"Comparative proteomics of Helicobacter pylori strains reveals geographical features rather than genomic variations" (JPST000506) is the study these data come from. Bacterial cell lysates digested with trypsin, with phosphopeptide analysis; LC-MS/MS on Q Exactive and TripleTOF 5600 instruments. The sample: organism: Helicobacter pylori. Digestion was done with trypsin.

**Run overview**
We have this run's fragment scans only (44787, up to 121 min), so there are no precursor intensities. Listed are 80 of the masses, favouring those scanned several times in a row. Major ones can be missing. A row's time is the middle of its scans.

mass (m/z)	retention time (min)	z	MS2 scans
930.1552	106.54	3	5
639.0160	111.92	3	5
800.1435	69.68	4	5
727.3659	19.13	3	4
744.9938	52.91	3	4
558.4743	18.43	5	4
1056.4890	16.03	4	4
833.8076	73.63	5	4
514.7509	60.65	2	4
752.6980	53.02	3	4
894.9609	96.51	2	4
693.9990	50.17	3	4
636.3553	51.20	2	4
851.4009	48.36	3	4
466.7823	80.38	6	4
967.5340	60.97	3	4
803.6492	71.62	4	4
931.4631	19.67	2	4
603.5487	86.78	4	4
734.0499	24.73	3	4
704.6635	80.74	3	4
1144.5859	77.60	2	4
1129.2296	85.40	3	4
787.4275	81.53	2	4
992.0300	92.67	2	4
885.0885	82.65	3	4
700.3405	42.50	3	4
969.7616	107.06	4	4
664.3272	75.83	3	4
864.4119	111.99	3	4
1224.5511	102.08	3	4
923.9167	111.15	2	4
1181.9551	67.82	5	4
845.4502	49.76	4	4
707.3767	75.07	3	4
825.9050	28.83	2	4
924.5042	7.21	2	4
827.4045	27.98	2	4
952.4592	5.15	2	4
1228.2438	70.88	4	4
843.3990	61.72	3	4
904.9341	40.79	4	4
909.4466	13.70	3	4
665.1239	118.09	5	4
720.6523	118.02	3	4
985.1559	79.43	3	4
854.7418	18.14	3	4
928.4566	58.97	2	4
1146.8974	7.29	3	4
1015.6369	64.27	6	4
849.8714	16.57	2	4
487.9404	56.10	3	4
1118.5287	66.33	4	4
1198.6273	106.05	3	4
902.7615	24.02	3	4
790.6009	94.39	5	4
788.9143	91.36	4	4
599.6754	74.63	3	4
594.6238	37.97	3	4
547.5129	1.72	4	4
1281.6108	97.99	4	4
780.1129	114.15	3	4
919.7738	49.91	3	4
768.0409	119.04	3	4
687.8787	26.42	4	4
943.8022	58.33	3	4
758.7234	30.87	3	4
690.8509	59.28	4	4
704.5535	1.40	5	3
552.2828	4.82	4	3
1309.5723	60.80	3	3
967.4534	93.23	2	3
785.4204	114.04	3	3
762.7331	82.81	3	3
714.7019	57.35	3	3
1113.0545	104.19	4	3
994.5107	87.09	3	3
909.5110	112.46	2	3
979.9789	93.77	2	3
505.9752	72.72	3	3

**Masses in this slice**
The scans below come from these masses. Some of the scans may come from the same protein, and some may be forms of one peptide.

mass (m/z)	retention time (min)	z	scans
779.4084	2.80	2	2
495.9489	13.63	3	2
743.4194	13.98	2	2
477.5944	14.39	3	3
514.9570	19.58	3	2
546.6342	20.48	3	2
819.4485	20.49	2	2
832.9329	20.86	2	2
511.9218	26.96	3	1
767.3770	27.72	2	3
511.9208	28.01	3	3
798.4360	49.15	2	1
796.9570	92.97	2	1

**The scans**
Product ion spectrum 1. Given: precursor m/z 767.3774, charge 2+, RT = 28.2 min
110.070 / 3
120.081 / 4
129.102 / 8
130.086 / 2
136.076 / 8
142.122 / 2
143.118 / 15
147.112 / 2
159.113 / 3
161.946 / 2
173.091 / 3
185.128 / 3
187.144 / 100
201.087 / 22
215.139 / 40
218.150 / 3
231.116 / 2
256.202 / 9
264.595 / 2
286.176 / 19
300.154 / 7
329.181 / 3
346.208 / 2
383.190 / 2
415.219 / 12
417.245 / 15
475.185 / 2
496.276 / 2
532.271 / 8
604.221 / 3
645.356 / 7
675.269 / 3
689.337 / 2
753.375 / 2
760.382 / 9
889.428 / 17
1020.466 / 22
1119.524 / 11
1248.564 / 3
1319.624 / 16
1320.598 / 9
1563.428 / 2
Peaks accounted for:
147.11: y1
218.15: y2
346.21: y3
417.25: y4
532.27: y5
645.36: y6
760.38: y7
1020.47: y9
1119.52: y10
1248.56: y11
1319.62: y12
215.14: b2
286.18: b3
415.22: b4
129.10: y1-H2O
130.09: y1-NH3
329.18: y3-NH3
496.28: b5-H2O
187.14: a2
173.09: internal AE-CO
185.13: internal IA
201.09: internal AE
231.12: internal VM
300.15: internal AEV
475.19: internal VMED
Sequences that fit:
1) TIAEVMEDIDAQAK: 0.99
Source protein: ABC transporter substrate-binding protein (HG562_07875, A0AAE7TS00)

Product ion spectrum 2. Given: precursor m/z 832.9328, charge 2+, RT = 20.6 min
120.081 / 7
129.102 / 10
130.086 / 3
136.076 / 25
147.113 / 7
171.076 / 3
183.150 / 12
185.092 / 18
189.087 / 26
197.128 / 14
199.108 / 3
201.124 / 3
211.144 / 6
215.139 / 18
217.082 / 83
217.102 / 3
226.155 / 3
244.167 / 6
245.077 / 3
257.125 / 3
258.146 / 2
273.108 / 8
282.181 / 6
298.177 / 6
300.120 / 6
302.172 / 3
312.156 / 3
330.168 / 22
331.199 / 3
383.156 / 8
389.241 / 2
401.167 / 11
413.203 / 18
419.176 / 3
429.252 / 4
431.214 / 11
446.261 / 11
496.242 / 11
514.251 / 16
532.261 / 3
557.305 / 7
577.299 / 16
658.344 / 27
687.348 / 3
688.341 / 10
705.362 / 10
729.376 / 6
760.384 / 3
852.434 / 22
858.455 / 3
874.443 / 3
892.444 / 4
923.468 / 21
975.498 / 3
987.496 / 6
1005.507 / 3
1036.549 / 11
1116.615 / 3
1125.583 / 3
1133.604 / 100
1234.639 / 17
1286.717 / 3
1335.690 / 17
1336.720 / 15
Peaks accounted for:
147.11: y1
389.24: y3
446.26: y4
577.30: y5
705.36: y6
852.43: y7
923.47: y8
1036.55: y9
1133.60: y10
1234.64: y11
1335.69: y12
217.08: b2
330.17: b3
431.21: b4
532.26: b5
129.10: y1-H2O
130.09: y1-NH3
258.15: y2-H2O
687.35: y6-H2O
688.34: y6-NH3
312.16: b3-H2O
413.20: b4-H2O
514.25: b5-H2O
189.09: a2
302.17: a3
183.15: internal PL-CO
197.13: internal IT-H2O
199.11: internal TP
211.14: internal PL
215.14: internal IT
282.18: internal PLA
429.25: internal PLAF
557.31: internal PLAFQ
120.08: imm F
Sequences that fit:
1) SEITTPLAFQMGLEK: 0.99
Source protein: a variant or close relative of Phosphate acetyltransferase (F7209_07645, A0ABD6HY55)

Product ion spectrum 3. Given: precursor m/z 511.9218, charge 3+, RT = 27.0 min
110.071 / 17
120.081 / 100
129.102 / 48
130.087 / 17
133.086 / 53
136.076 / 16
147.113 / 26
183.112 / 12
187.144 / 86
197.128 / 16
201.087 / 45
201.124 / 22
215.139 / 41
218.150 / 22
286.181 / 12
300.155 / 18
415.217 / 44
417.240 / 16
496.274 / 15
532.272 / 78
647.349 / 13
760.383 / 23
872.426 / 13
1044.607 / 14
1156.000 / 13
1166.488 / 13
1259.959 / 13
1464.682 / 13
The same neutral mass as scan 1, at another charge. Recurring here: that scan's b2, b4, y1, y2, y4, y5 and y7.
Peaks accounted for:
147.11: y1
218.15: y2
417.24: y4
532.27: y5
760.38: y7
215.14: b2
415.22: b4
129.10: y1-H2O
130.09: y1-NH3
201.12: y2-NH3
197.13: b2-H2O
496.27: b5-H2O
187.14: a2
201.09: internal AE
300.16: internal AEV
Sequences that fit:
1) TIAEVMEDIDAQAK: 0.99
Source protein: ABC transporter substrate-binding protein (HG562_07875, A0AAE7TS00)

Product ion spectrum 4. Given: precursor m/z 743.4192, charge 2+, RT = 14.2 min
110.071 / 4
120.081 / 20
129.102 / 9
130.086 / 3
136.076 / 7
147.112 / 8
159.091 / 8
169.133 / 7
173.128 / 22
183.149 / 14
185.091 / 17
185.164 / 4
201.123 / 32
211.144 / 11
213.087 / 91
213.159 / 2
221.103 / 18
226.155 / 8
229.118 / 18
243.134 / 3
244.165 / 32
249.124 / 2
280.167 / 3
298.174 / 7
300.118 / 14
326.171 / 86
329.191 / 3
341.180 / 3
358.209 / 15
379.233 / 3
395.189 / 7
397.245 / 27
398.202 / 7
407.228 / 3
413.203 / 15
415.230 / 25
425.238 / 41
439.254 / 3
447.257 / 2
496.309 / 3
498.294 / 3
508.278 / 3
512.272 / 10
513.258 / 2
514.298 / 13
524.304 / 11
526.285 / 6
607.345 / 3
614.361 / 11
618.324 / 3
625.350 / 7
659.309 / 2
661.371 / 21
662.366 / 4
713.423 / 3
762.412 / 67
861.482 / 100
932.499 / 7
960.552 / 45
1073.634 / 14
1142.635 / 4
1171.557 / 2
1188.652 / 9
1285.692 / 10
Peaks accounted for:
147.11: y1
244.17: y2
358.21: y3
415.23: y4
514.30: y5
661.37: y6
762.41: y7
861.48: y8
960.55: y9
1073.63: y10
1188.65: y11
201.12: b2
298.17: b3
413.20: b4
526.29: b5
625.35: b6
129.10: y1-H2O
130.09: y1-NH3
226.16: y2-H2O
341.18: y3-NH3
398.20: y4-NH3
280.17: b3-H2O
395.19: b4-H2O
508.28: b5-H2O
607.35: b6-H2O
173.13: a2
498.29: a5
185.09: internal SP
185.16: internal LV-CO
213.09: internal PD
213.16: internal LV
229.12: internal DL
249.12: internal TF
300.12: internal SPD
326.17: internal PDL
425.24: internal PDLV
447.26: internal VVTF
524.30: internal PDLVV
120.08: imm F
662.37: y6 isotope
Sequences that fit:
1) LSPDLVVTFVGNPK: 0.99
Source protein: ABC transporter substrate-binding protein (HG562_07875, A0AAE7TS00)

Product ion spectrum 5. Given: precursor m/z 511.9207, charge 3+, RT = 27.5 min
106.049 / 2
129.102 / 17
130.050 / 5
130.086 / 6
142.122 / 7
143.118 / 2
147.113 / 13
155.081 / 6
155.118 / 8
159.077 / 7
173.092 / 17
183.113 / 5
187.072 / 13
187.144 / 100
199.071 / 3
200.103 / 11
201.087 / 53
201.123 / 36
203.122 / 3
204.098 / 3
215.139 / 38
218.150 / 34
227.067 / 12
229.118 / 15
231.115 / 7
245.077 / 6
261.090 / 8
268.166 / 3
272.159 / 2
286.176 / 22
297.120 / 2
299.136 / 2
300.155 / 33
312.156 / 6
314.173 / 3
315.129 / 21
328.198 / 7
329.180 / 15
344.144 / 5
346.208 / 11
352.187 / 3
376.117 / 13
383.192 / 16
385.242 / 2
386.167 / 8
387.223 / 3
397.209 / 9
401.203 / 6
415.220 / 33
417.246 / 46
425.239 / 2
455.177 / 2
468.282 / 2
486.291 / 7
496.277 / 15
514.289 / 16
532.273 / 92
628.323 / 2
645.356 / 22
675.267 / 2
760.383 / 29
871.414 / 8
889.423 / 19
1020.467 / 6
The same neutral mass as scan 1, at another charge. The peaks in common include scan 1's y1, y2, y3, y4, y5, y6, y7 and y9.
Peaks accounted for:
147.11: y1
218.15: y2
346.21: y3
417.25: y4
532.27: y5
645.36: y6
760.38: y7
1020.47: y9
215.14: b2
286.18: b3
415.22: b4
514.29: b5
129.10: y1-H2O
130.09: y1-NH3
201.12: y2-NH3
328.20: y3-H2O
329.18: y3-NH3
268.17: b3-H2O
397.21: b4-H2O
496.28: b5-H2O
187.14: a2
387.22: a4
486.29: a5
159.08: internal DA-CO
173.09: internal AE-CO
187.07: internal DA
200.10: internal AQ
201.09: internal AE
203.12: internal VM-CO
227.07: internal ED-H2O
229.12: internal EV
231.12: internal VM
245.08: internal ED
261.09: internal ME
300.16: internal AEV
314.17: internal IAE
315.13: internal DAQ
344.14: internal DID
376.12: internal MED
386.17: internal DAQA
Sequences that fit:
1) TIAEVMEDIDAQAK: 0.99
Source protein: ABC transporter substrate-binding protein (HG562_07875, A0AAE7TS00)

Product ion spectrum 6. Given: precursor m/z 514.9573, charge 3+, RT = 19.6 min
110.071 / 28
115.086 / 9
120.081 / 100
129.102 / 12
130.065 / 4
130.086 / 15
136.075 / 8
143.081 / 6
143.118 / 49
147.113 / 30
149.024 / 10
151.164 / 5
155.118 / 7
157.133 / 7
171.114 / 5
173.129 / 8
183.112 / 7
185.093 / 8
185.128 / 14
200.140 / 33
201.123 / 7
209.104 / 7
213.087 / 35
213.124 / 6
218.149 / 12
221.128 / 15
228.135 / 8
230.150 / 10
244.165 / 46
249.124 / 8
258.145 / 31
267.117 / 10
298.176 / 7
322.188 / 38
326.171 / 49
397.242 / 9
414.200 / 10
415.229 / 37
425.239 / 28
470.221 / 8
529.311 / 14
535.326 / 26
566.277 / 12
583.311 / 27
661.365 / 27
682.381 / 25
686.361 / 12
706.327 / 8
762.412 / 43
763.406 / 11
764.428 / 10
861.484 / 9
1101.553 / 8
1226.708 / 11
Against scan 4, the neutral mass is about 57.03 Da heavier. Recurring here: that scan's y1, y2, y4, y6, y7 and y8. Moved by the same mass: that scan's b2 to 258.15, b4 to 470.22, b5 to 583.31, b6 to 682.38.
Peaks accounted for:
147.11: y1
244.17: y2
415.23: y4
661.37: y6
762.41: y7
861.48: y8
171.11: b1
258.15: b2
470.22: b4
583.31: b5
682.38: b6
129.10: y1-H2O
130.09: y1-NH3
143.12: a1
230.15: a2
173.13: internal VT-CO
183.11: internal VT-H2O
185.09: internal SP
201.12: internal VT
213.09: internal PD
221.13: internal TF-CO
249.12: internal TF
326.17: internal PDL
425.24: internal PDLV
120.08: imm F
763.41: y7 isotope
Sequences that fit:
1) (cam)-LSPDLVVTFVGNPK: 0.50
2) LSPD(cam)LVVTFVGNPK: 0.15
Source protein: ABC transporter substrate-binding protein (HG562_07875, A0AAE7TS00), if the peptide is right

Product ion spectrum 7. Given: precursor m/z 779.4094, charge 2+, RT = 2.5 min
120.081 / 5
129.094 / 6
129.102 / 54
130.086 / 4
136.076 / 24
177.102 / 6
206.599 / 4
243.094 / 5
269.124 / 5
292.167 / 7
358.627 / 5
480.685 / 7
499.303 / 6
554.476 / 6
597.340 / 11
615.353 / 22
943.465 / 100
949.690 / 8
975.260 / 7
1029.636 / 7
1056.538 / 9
Peaks accounted for:
499.30: y5
943.47: y9
1056.54: y10
615.35: b5
597.34: b5-H2O
292.17: internal YK
136.08: imm Y
Sequences that fit:
1) (pyro)-QVYKLPTMDIGGPR: 0.60
Source protein: ABC transporter substrate-binding protein (HG562_07875, A0AAE7TS00), if the peptide is right

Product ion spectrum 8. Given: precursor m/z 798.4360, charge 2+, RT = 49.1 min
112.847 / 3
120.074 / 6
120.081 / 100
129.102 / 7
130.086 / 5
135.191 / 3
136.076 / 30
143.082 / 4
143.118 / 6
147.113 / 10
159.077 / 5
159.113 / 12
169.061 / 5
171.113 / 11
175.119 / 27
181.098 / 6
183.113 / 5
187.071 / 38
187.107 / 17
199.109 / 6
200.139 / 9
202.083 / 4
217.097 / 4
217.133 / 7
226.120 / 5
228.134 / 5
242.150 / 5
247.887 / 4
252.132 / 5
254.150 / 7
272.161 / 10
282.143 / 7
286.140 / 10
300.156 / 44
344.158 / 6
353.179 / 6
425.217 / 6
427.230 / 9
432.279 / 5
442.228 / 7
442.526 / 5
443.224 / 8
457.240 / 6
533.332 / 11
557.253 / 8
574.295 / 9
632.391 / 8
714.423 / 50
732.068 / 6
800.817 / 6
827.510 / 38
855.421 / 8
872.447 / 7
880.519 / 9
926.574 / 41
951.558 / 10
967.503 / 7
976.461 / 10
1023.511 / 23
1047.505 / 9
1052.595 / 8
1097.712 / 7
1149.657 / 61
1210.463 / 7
Peaks accounted for:
147.11: y1
432.28: y4
533.33: y5
632.39: y6
880.52: y8
951.56: y9
1052.60: y10
1149.66: y11
187.07: b2
300.16: b3
129.10: y1-H2O
130.09: y1-NH3
169.06: b2-H2O
282.14: b3-H2O
159.08: a2
272.16: a3
143.12: internal GI-CO
171.11: internal GI
181.10: internal PT-H2O
199.11: internal PT
120.08: imm F
Sequences that fit:
1) EGIFPTATFVTATIK: 0.99
Source protein: Outer membrane beta-barrel protein HofE (BB451_07510, A0AB73R0K7)

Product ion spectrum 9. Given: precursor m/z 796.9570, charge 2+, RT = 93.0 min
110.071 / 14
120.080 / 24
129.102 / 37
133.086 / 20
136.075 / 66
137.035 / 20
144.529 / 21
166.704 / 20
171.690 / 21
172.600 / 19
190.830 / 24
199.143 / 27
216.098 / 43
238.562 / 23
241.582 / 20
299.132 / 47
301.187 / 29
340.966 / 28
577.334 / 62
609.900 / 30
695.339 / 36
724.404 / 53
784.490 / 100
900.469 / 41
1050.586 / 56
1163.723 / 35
Peaks accounted for:
577.33: y5
724.40: y6
1050.59: y9
216.10: b2
129.10: y1-H2O
299.13: b3-H2O
120.08: imm F
136.08: imm Y
Sequences that fit:
1) SQTLINVIFPVYAK: 0.90
Source protein: Outer membrane beta-barrel protein HofE (BB451_07510, A0AB73R0K7)

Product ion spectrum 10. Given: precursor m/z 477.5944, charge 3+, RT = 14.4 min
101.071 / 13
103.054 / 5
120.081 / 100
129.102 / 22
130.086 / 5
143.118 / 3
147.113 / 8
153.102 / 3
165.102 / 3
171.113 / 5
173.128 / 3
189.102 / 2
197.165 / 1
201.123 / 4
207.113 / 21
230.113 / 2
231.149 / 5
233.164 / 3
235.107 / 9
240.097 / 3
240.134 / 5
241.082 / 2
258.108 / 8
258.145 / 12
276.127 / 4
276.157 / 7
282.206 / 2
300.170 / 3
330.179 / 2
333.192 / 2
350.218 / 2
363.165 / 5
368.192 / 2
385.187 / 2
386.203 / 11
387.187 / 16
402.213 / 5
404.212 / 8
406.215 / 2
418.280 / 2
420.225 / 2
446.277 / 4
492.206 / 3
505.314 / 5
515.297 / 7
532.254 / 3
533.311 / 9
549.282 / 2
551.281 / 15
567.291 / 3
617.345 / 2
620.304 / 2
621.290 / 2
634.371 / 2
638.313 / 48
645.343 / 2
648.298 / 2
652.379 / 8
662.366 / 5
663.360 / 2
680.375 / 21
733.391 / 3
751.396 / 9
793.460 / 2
Peaks accounted for:
147.11: y1
276.16: y2
404.21: y3
551.28: y4
638.31: y5
751.40: y6
333.19: b3
446.28: b4
533.31: b5
680.38: b6
793.46: b7
129.10: y1-H2O
130.09: y1-NH3
258.15: y2-H2O
386.20: y3-H2O
387.19: y3-NH3
620.30: y5-H2O
621.29: y5-NH3
733.39: y6-H2O
515.30: b5-H2O
662.37: b6-H2O
418.28: a4
505.31: a5
652.38: a6
143.12: internal GI-CO
171.11: internal GI
173.13: internal IS-CO
201.12: internal IS
207.11: internal SF-CO
230.11: internal QE-CO
235.11: internal SF
240.10: internal QE-H2O
258.11: internal QE
363.17: internal SFQ
492.21: internal SFQE
101.07: imm Q
120.08: imm F
663.36: b6-H2O isotope
Sequences that fit:
1) KFGISFLSFQEK: 0.99
Source protein: ABC transporter substrate-binding protein (HG562_07875, A0AAE7TS00)

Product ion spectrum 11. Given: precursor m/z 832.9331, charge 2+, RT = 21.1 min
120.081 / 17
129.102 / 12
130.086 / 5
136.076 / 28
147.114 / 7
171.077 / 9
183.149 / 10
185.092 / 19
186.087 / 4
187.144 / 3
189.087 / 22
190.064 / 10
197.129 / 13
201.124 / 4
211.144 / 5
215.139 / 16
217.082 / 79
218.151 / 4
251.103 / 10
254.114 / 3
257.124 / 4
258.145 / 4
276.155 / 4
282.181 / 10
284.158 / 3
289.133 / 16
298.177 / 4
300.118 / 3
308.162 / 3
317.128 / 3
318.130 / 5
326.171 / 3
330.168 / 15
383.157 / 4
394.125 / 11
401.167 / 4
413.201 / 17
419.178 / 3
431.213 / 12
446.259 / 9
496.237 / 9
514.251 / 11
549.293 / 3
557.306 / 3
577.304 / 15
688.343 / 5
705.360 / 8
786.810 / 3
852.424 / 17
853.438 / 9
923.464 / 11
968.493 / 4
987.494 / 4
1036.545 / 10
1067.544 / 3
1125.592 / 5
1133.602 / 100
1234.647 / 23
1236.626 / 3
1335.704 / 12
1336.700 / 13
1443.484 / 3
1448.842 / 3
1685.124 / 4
The same precursor as scan 2. The peaks in common include that scan's y5, y6, y7, y8, y9, y10, y11 and y12.
Peaks accounted for:
147.11: y1
276.16: y2
446.26: y4
577.30: y5
705.36: y6
852.42: y7
923.46: y8
1036.55: y9
1133.60: y10
1234.65: y11
1335.70: y12
217.08: b2
330.17: b3
431.21: b4
129.10: y1-H2O
130.09: y1-NH3
258.15: y2-H2O
688.34: y6-NH3
413.20: b4-H2O
514.25: b5-H2O
189.09: a2
183.15: internal PL-CO
187.14: internal IT-CO
197.13: internal IT-H2O
211.14: internal PL
215.14: internal IT
282.18: internal PLA
317.13: internal QMG
557.31: internal PLAFQ
120.08: imm F
853.44: y7 isotope
1336.70: y12 isotope
Sequences that fit:
1) SEITTPLAFQMGLEK: 0.99
Source protein: a variant or close relative of Phosphate acetyltransferase (F7209_07645, A0ABD6HY55)

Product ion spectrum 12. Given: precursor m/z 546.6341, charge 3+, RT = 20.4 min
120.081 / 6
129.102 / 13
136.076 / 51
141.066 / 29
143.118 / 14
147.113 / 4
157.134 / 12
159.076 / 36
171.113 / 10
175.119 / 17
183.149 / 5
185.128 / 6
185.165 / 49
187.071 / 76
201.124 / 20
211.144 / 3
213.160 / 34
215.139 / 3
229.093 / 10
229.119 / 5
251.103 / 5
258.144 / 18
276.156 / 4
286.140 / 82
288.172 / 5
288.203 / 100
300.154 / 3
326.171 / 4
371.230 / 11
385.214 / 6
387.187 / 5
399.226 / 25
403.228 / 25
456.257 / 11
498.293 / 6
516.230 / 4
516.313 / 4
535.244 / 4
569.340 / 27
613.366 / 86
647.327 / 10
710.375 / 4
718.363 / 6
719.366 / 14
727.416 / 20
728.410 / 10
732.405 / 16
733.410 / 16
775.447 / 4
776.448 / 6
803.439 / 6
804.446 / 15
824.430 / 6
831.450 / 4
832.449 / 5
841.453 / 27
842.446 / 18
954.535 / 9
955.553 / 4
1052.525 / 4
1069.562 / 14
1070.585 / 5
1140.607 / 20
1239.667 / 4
Peaks accounted for:
175.12: y1
288.20: y2
403.23: y3
516.31: y4
613.37: y5
727.42: y6
841.45: y7
954.54: y8
1069.56: y9
1140.61: y10
1239.67: y11
187.07: b2
286.14: b3
399.23: b4
498.29: b5
824.43: y7-NH3
159.08: a2
258.14: a3
371.23: a4
143.12: internal VA-CO
171.11: internal VA
183.15: internal PL-CO
185.17: internal VI-CO
201.12: internal EV-CO
211.14: internal PL
213.16: internal VI
229.09: internal NN
229.12: internal EV
300.15: internal ADI
326.17: internal PLD
728.41: y6 isotope
842.45: y7 isotope
955.55: y8 isotope
Sequences that fit:
1) GEVIVADINNPLDLR: 0.85
2) GEVVIADINNPLDLR: 0.10
Source protein: a variant or close relative of ADP-glyceromanno-heptose 6-epimerase (rfaD, A0AAE7PIW7)
Probably mixed in: RLDALYALALEEEK, charge 3, m/z 545.30; its peaks: y1 147.11, y2 276.16, b3 385.21, b4 456.26, b5 569.34, y5 647.33, y6 718.36, b6 732.41, b7 803.44, y7 831.45

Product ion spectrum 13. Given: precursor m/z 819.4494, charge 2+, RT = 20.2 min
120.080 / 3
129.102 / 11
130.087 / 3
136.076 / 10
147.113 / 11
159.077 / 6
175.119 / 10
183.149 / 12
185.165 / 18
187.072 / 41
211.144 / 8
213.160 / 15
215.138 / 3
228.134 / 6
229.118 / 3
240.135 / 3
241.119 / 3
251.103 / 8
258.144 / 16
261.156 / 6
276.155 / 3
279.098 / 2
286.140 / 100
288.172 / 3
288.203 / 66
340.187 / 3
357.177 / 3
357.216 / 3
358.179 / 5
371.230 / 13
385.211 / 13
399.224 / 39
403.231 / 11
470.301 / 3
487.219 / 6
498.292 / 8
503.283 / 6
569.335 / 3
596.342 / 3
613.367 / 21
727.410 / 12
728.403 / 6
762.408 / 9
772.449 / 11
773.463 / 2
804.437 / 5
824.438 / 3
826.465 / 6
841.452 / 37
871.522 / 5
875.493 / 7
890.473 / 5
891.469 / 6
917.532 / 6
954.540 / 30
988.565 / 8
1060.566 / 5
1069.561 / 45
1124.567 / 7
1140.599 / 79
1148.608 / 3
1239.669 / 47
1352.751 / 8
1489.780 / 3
Same neutral mass as scan 12, in a different charge state and at about the same time. Recurring here: scan 12's y3, y5, y6, y7, y8, y9, y10 and y11.
Peaks accounted for:
175.12: y1
288.20: y2
403.23: y3
613.37: y5
727.41: y6
841.45: y7
954.54: y8
1069.56: y9
1140.60: y10
1239.67: y11
1352.75: y12
187.07: b2
286.14: b3
399.22: b4
498.29: b5
569.34: b6
596.34: y5-NH3
159.08: a2
258.14: a3
371.23: a4
470.30: a5
183.15: internal PL-CO
185.17: internal VI-CO
211.14: internal PL
213.16: internal VI
228.13: internal IN
229.12: internal EV
728.40: y6 isotope
Sequences that fit:
1) GEVIVADINNPLDLR: 0.99
Source protein: a variant or close relative of ADP-glyceromanno-heptose 6-epimerase (rfaD, A0AAE7PIW7)

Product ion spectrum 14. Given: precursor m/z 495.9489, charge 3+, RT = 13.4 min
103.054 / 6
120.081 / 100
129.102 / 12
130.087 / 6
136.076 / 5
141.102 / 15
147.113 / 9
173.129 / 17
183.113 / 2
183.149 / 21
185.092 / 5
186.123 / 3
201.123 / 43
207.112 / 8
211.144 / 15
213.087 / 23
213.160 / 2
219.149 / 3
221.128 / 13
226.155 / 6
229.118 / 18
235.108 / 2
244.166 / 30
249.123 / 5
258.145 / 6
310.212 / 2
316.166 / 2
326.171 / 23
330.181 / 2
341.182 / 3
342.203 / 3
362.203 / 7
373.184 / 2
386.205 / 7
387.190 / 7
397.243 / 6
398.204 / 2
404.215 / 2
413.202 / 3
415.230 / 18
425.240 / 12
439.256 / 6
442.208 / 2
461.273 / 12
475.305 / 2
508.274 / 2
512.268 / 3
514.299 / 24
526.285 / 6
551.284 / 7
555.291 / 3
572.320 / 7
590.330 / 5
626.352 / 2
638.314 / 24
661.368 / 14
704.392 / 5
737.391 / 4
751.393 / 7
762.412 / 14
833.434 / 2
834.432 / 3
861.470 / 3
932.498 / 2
The same neutral mass as scan 4, at another charge. The peaks in common include that scan's b4, b5, y1, y2, y4, y5, y6 and y7.
Peaks accounted for:
147.11: y1
244.17: y2
415.23: y4
514.30: y5
661.37: y6
762.41: y7
201.12: b2
413.20: b4
526.29: b5
129.10: y1-H2O
130.09: y1-NH3
226.16: y2-H2O
341.18: y3-NH3
398.20: y4-NH3
183.11: b2-H2O
508.27: b5-H2O
173.13: a2
185.09: internal SP
213.09: internal PD
213.16: internal LV
221.13: internal TF-CO
229.12: internal DL
249.12: internal TF
326.17: internal PDL
425.24: internal PDLV
120.08: imm F
Sequences that fit:
1) LSPDLVVTFVGNPK: 0.99
Source protein: ABC transporter substrate-binding protein (HG562_07875, A0AAE7TS00)

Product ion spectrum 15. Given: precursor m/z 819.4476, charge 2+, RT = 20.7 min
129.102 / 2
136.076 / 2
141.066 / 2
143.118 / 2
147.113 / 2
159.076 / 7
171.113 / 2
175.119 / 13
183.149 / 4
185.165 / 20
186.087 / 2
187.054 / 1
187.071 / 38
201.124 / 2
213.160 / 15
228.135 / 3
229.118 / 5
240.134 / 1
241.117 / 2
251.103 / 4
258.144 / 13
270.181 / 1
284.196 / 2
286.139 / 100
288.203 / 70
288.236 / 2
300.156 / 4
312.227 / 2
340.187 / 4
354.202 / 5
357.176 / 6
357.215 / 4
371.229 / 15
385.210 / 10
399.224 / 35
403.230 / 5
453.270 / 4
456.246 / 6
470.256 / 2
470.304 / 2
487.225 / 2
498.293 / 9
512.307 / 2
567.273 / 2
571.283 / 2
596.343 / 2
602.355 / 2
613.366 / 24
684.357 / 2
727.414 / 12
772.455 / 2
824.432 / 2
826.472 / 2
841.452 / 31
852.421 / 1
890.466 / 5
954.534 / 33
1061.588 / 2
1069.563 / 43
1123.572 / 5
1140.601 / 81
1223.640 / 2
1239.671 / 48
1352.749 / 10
Same neutral mass as scan 12, at another charge and at about the same time. Recurring here: scan 12's y3, y5, y6, y7, y8, y9, y10 and y11.
Peaks accounted for:
175.12: y1
288.20: y2
403.23: y3
613.37: y5
727.41: y6
841.45: y7
954.53: y8
1069.56: y9
1140.60: y10
1239.67: y11
1352.75: y12
187.07: b2
286.14: b3
399.22: b4
498.29: b5
684.36: b7
596.34: y5-NH3
824.43: y7-NH3
1123.57: y10-NH3
159.08: a2
258.14: a3
371.23: a4
470.30: a5
143.12: internal VA-CO
171.11: internal VA
185.17: internal VI-CO
201.12: internal EV-CO
213.16: internal VI
228.14: internal IN
229.12: internal EV
284.20: internal IVA
300.16: internal ADI
312.23: internal VIV
Sequences that fit:
1) GEVIVADINNPLDLR: 0.99
Source protein: a variant or close relative of ADP-glyceromanno-heptose 6-epimerase (rfaD, A0AAE7PIW7)

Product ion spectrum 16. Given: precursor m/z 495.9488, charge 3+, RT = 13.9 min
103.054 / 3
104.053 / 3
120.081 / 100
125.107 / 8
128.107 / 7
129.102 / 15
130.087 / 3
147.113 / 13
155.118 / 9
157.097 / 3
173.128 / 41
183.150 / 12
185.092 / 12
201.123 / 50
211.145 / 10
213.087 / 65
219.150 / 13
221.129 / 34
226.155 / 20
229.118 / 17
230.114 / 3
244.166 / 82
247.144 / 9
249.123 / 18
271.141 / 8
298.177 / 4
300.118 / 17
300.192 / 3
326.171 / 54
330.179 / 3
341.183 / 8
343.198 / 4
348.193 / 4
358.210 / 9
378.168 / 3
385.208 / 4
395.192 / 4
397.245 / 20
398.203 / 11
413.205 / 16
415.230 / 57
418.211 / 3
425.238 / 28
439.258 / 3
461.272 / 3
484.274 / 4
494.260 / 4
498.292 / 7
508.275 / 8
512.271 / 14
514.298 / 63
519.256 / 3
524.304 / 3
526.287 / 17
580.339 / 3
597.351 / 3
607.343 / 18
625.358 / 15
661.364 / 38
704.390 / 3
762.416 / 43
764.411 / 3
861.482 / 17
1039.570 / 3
The same precursor as scan 14. Shared peaks include that scan's b4, b5, y1, y2, y4, y5, y6 and y7.
Peaks accounted for:
147.11: y1
244.17: y2
358.21: y3
415.23: y4
514.30: y5
661.36: y6
762.42: y7
861.48: y8
201.12: b2
298.18: b3
413.21: b4
526.29: b5
625.36: b6
129.10: y1-H2O
130.09: y1-NH3
226.16: y2-H2O
341.18: y3-NH3
398.20: y4-NH3
395.19: b4-H2O
508.28: b5-H2O
607.34: b6-H2O
173.13: a2
385.21: a4
498.29: a5
157.10: internal VG
185.09: internal SP
213.09: internal PD
219.15: internal FV-CO
221.13: internal TF-CO
229.12: internal DL
247.14: internal FV
249.12: internal TF
271.14: internal VGN
300.12: internal SPD
300.19: internal VVT
326.17: internal PDL
330.18: internal VTF-H2O
348.19: internal VTF
418.21: internal FVGN
425.24: internal PDLV
524.30: internal PDLVV
120.08: imm F
Sequences that fit:
1) LSPDLVVTFVGNPK: 0.99
Source protein: ABC transporter substrate-binding protein (HG562_07875, A0AAE7TS00)

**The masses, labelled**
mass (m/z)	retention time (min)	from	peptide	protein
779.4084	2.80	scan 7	(pyro)-QVYKLPTMDIGGPR (uncertain)	ABC transporter substrate-binding protein (A0AAE7TS00), if the peptide is right
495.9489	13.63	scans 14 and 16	LSPDLVVTFVGNPK	ABC transporter substrate-binding protein (A0AAE7TS00)
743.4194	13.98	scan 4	LSPDLVVTFVGNPK	ABC transporter substrate-binding protein (A0AAE7TS00)
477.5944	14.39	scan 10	KFGISFLSFQEK	ABC transporter substrate-binding protein (A0AAE7TS00)
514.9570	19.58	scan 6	(cam)-LSPDLVVTFVGNPK (uncertain)	ABC transporter substrate-binding protein (A0AAE7TS00), if the peptide is right
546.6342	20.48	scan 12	GEVIVADINNPLDLR	a variant or close relative of rfaD
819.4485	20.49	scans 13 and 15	GEVIVADINNPLDLR	a variant or close relative of rfaD
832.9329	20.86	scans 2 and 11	SEITTPLAFQMGLEK	a variant or close relative of Phosphate acetyltransferase (A0ABD6HY55)
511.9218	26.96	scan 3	TIAEVMEDIDAQAK	ABC transporter substrate-binding protein (A0AAE7TS00)
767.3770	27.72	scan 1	TIAEVMEDIDAQAK	ABC transporter substrate-binding protein (A0AAE7TS00)
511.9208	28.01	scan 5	TIAEVMEDIDAQAK	ABC transporter substrate-binding protein (A0AAE7TS00)
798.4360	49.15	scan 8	EGIFPTATFVTATIK	Outer membrane beta-barrel protein HofE (A0AB73R0K7)
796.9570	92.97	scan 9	SQTLINVIFPVYAK	Outer membrane beta-barrel protein HofE (A0AB73R0K7)

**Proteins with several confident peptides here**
- Scans 1, 3, 4, 5, 10, 14 and 16: 3 peptides of ABC transporter substrate-binding protein (HG562_07875, A0AAE7TS00). These scans cover residues 113-126 and 133-158 of its 333 residues. Scans 6 and 7 may belong here too.
- Scans 8 and 9: 2 peptides of Outer membrane beta-barrel protein HofE (BB451_07510, A0AB73R0K7). These scans cover residues 49-63 and 273-286 of its 455 residues.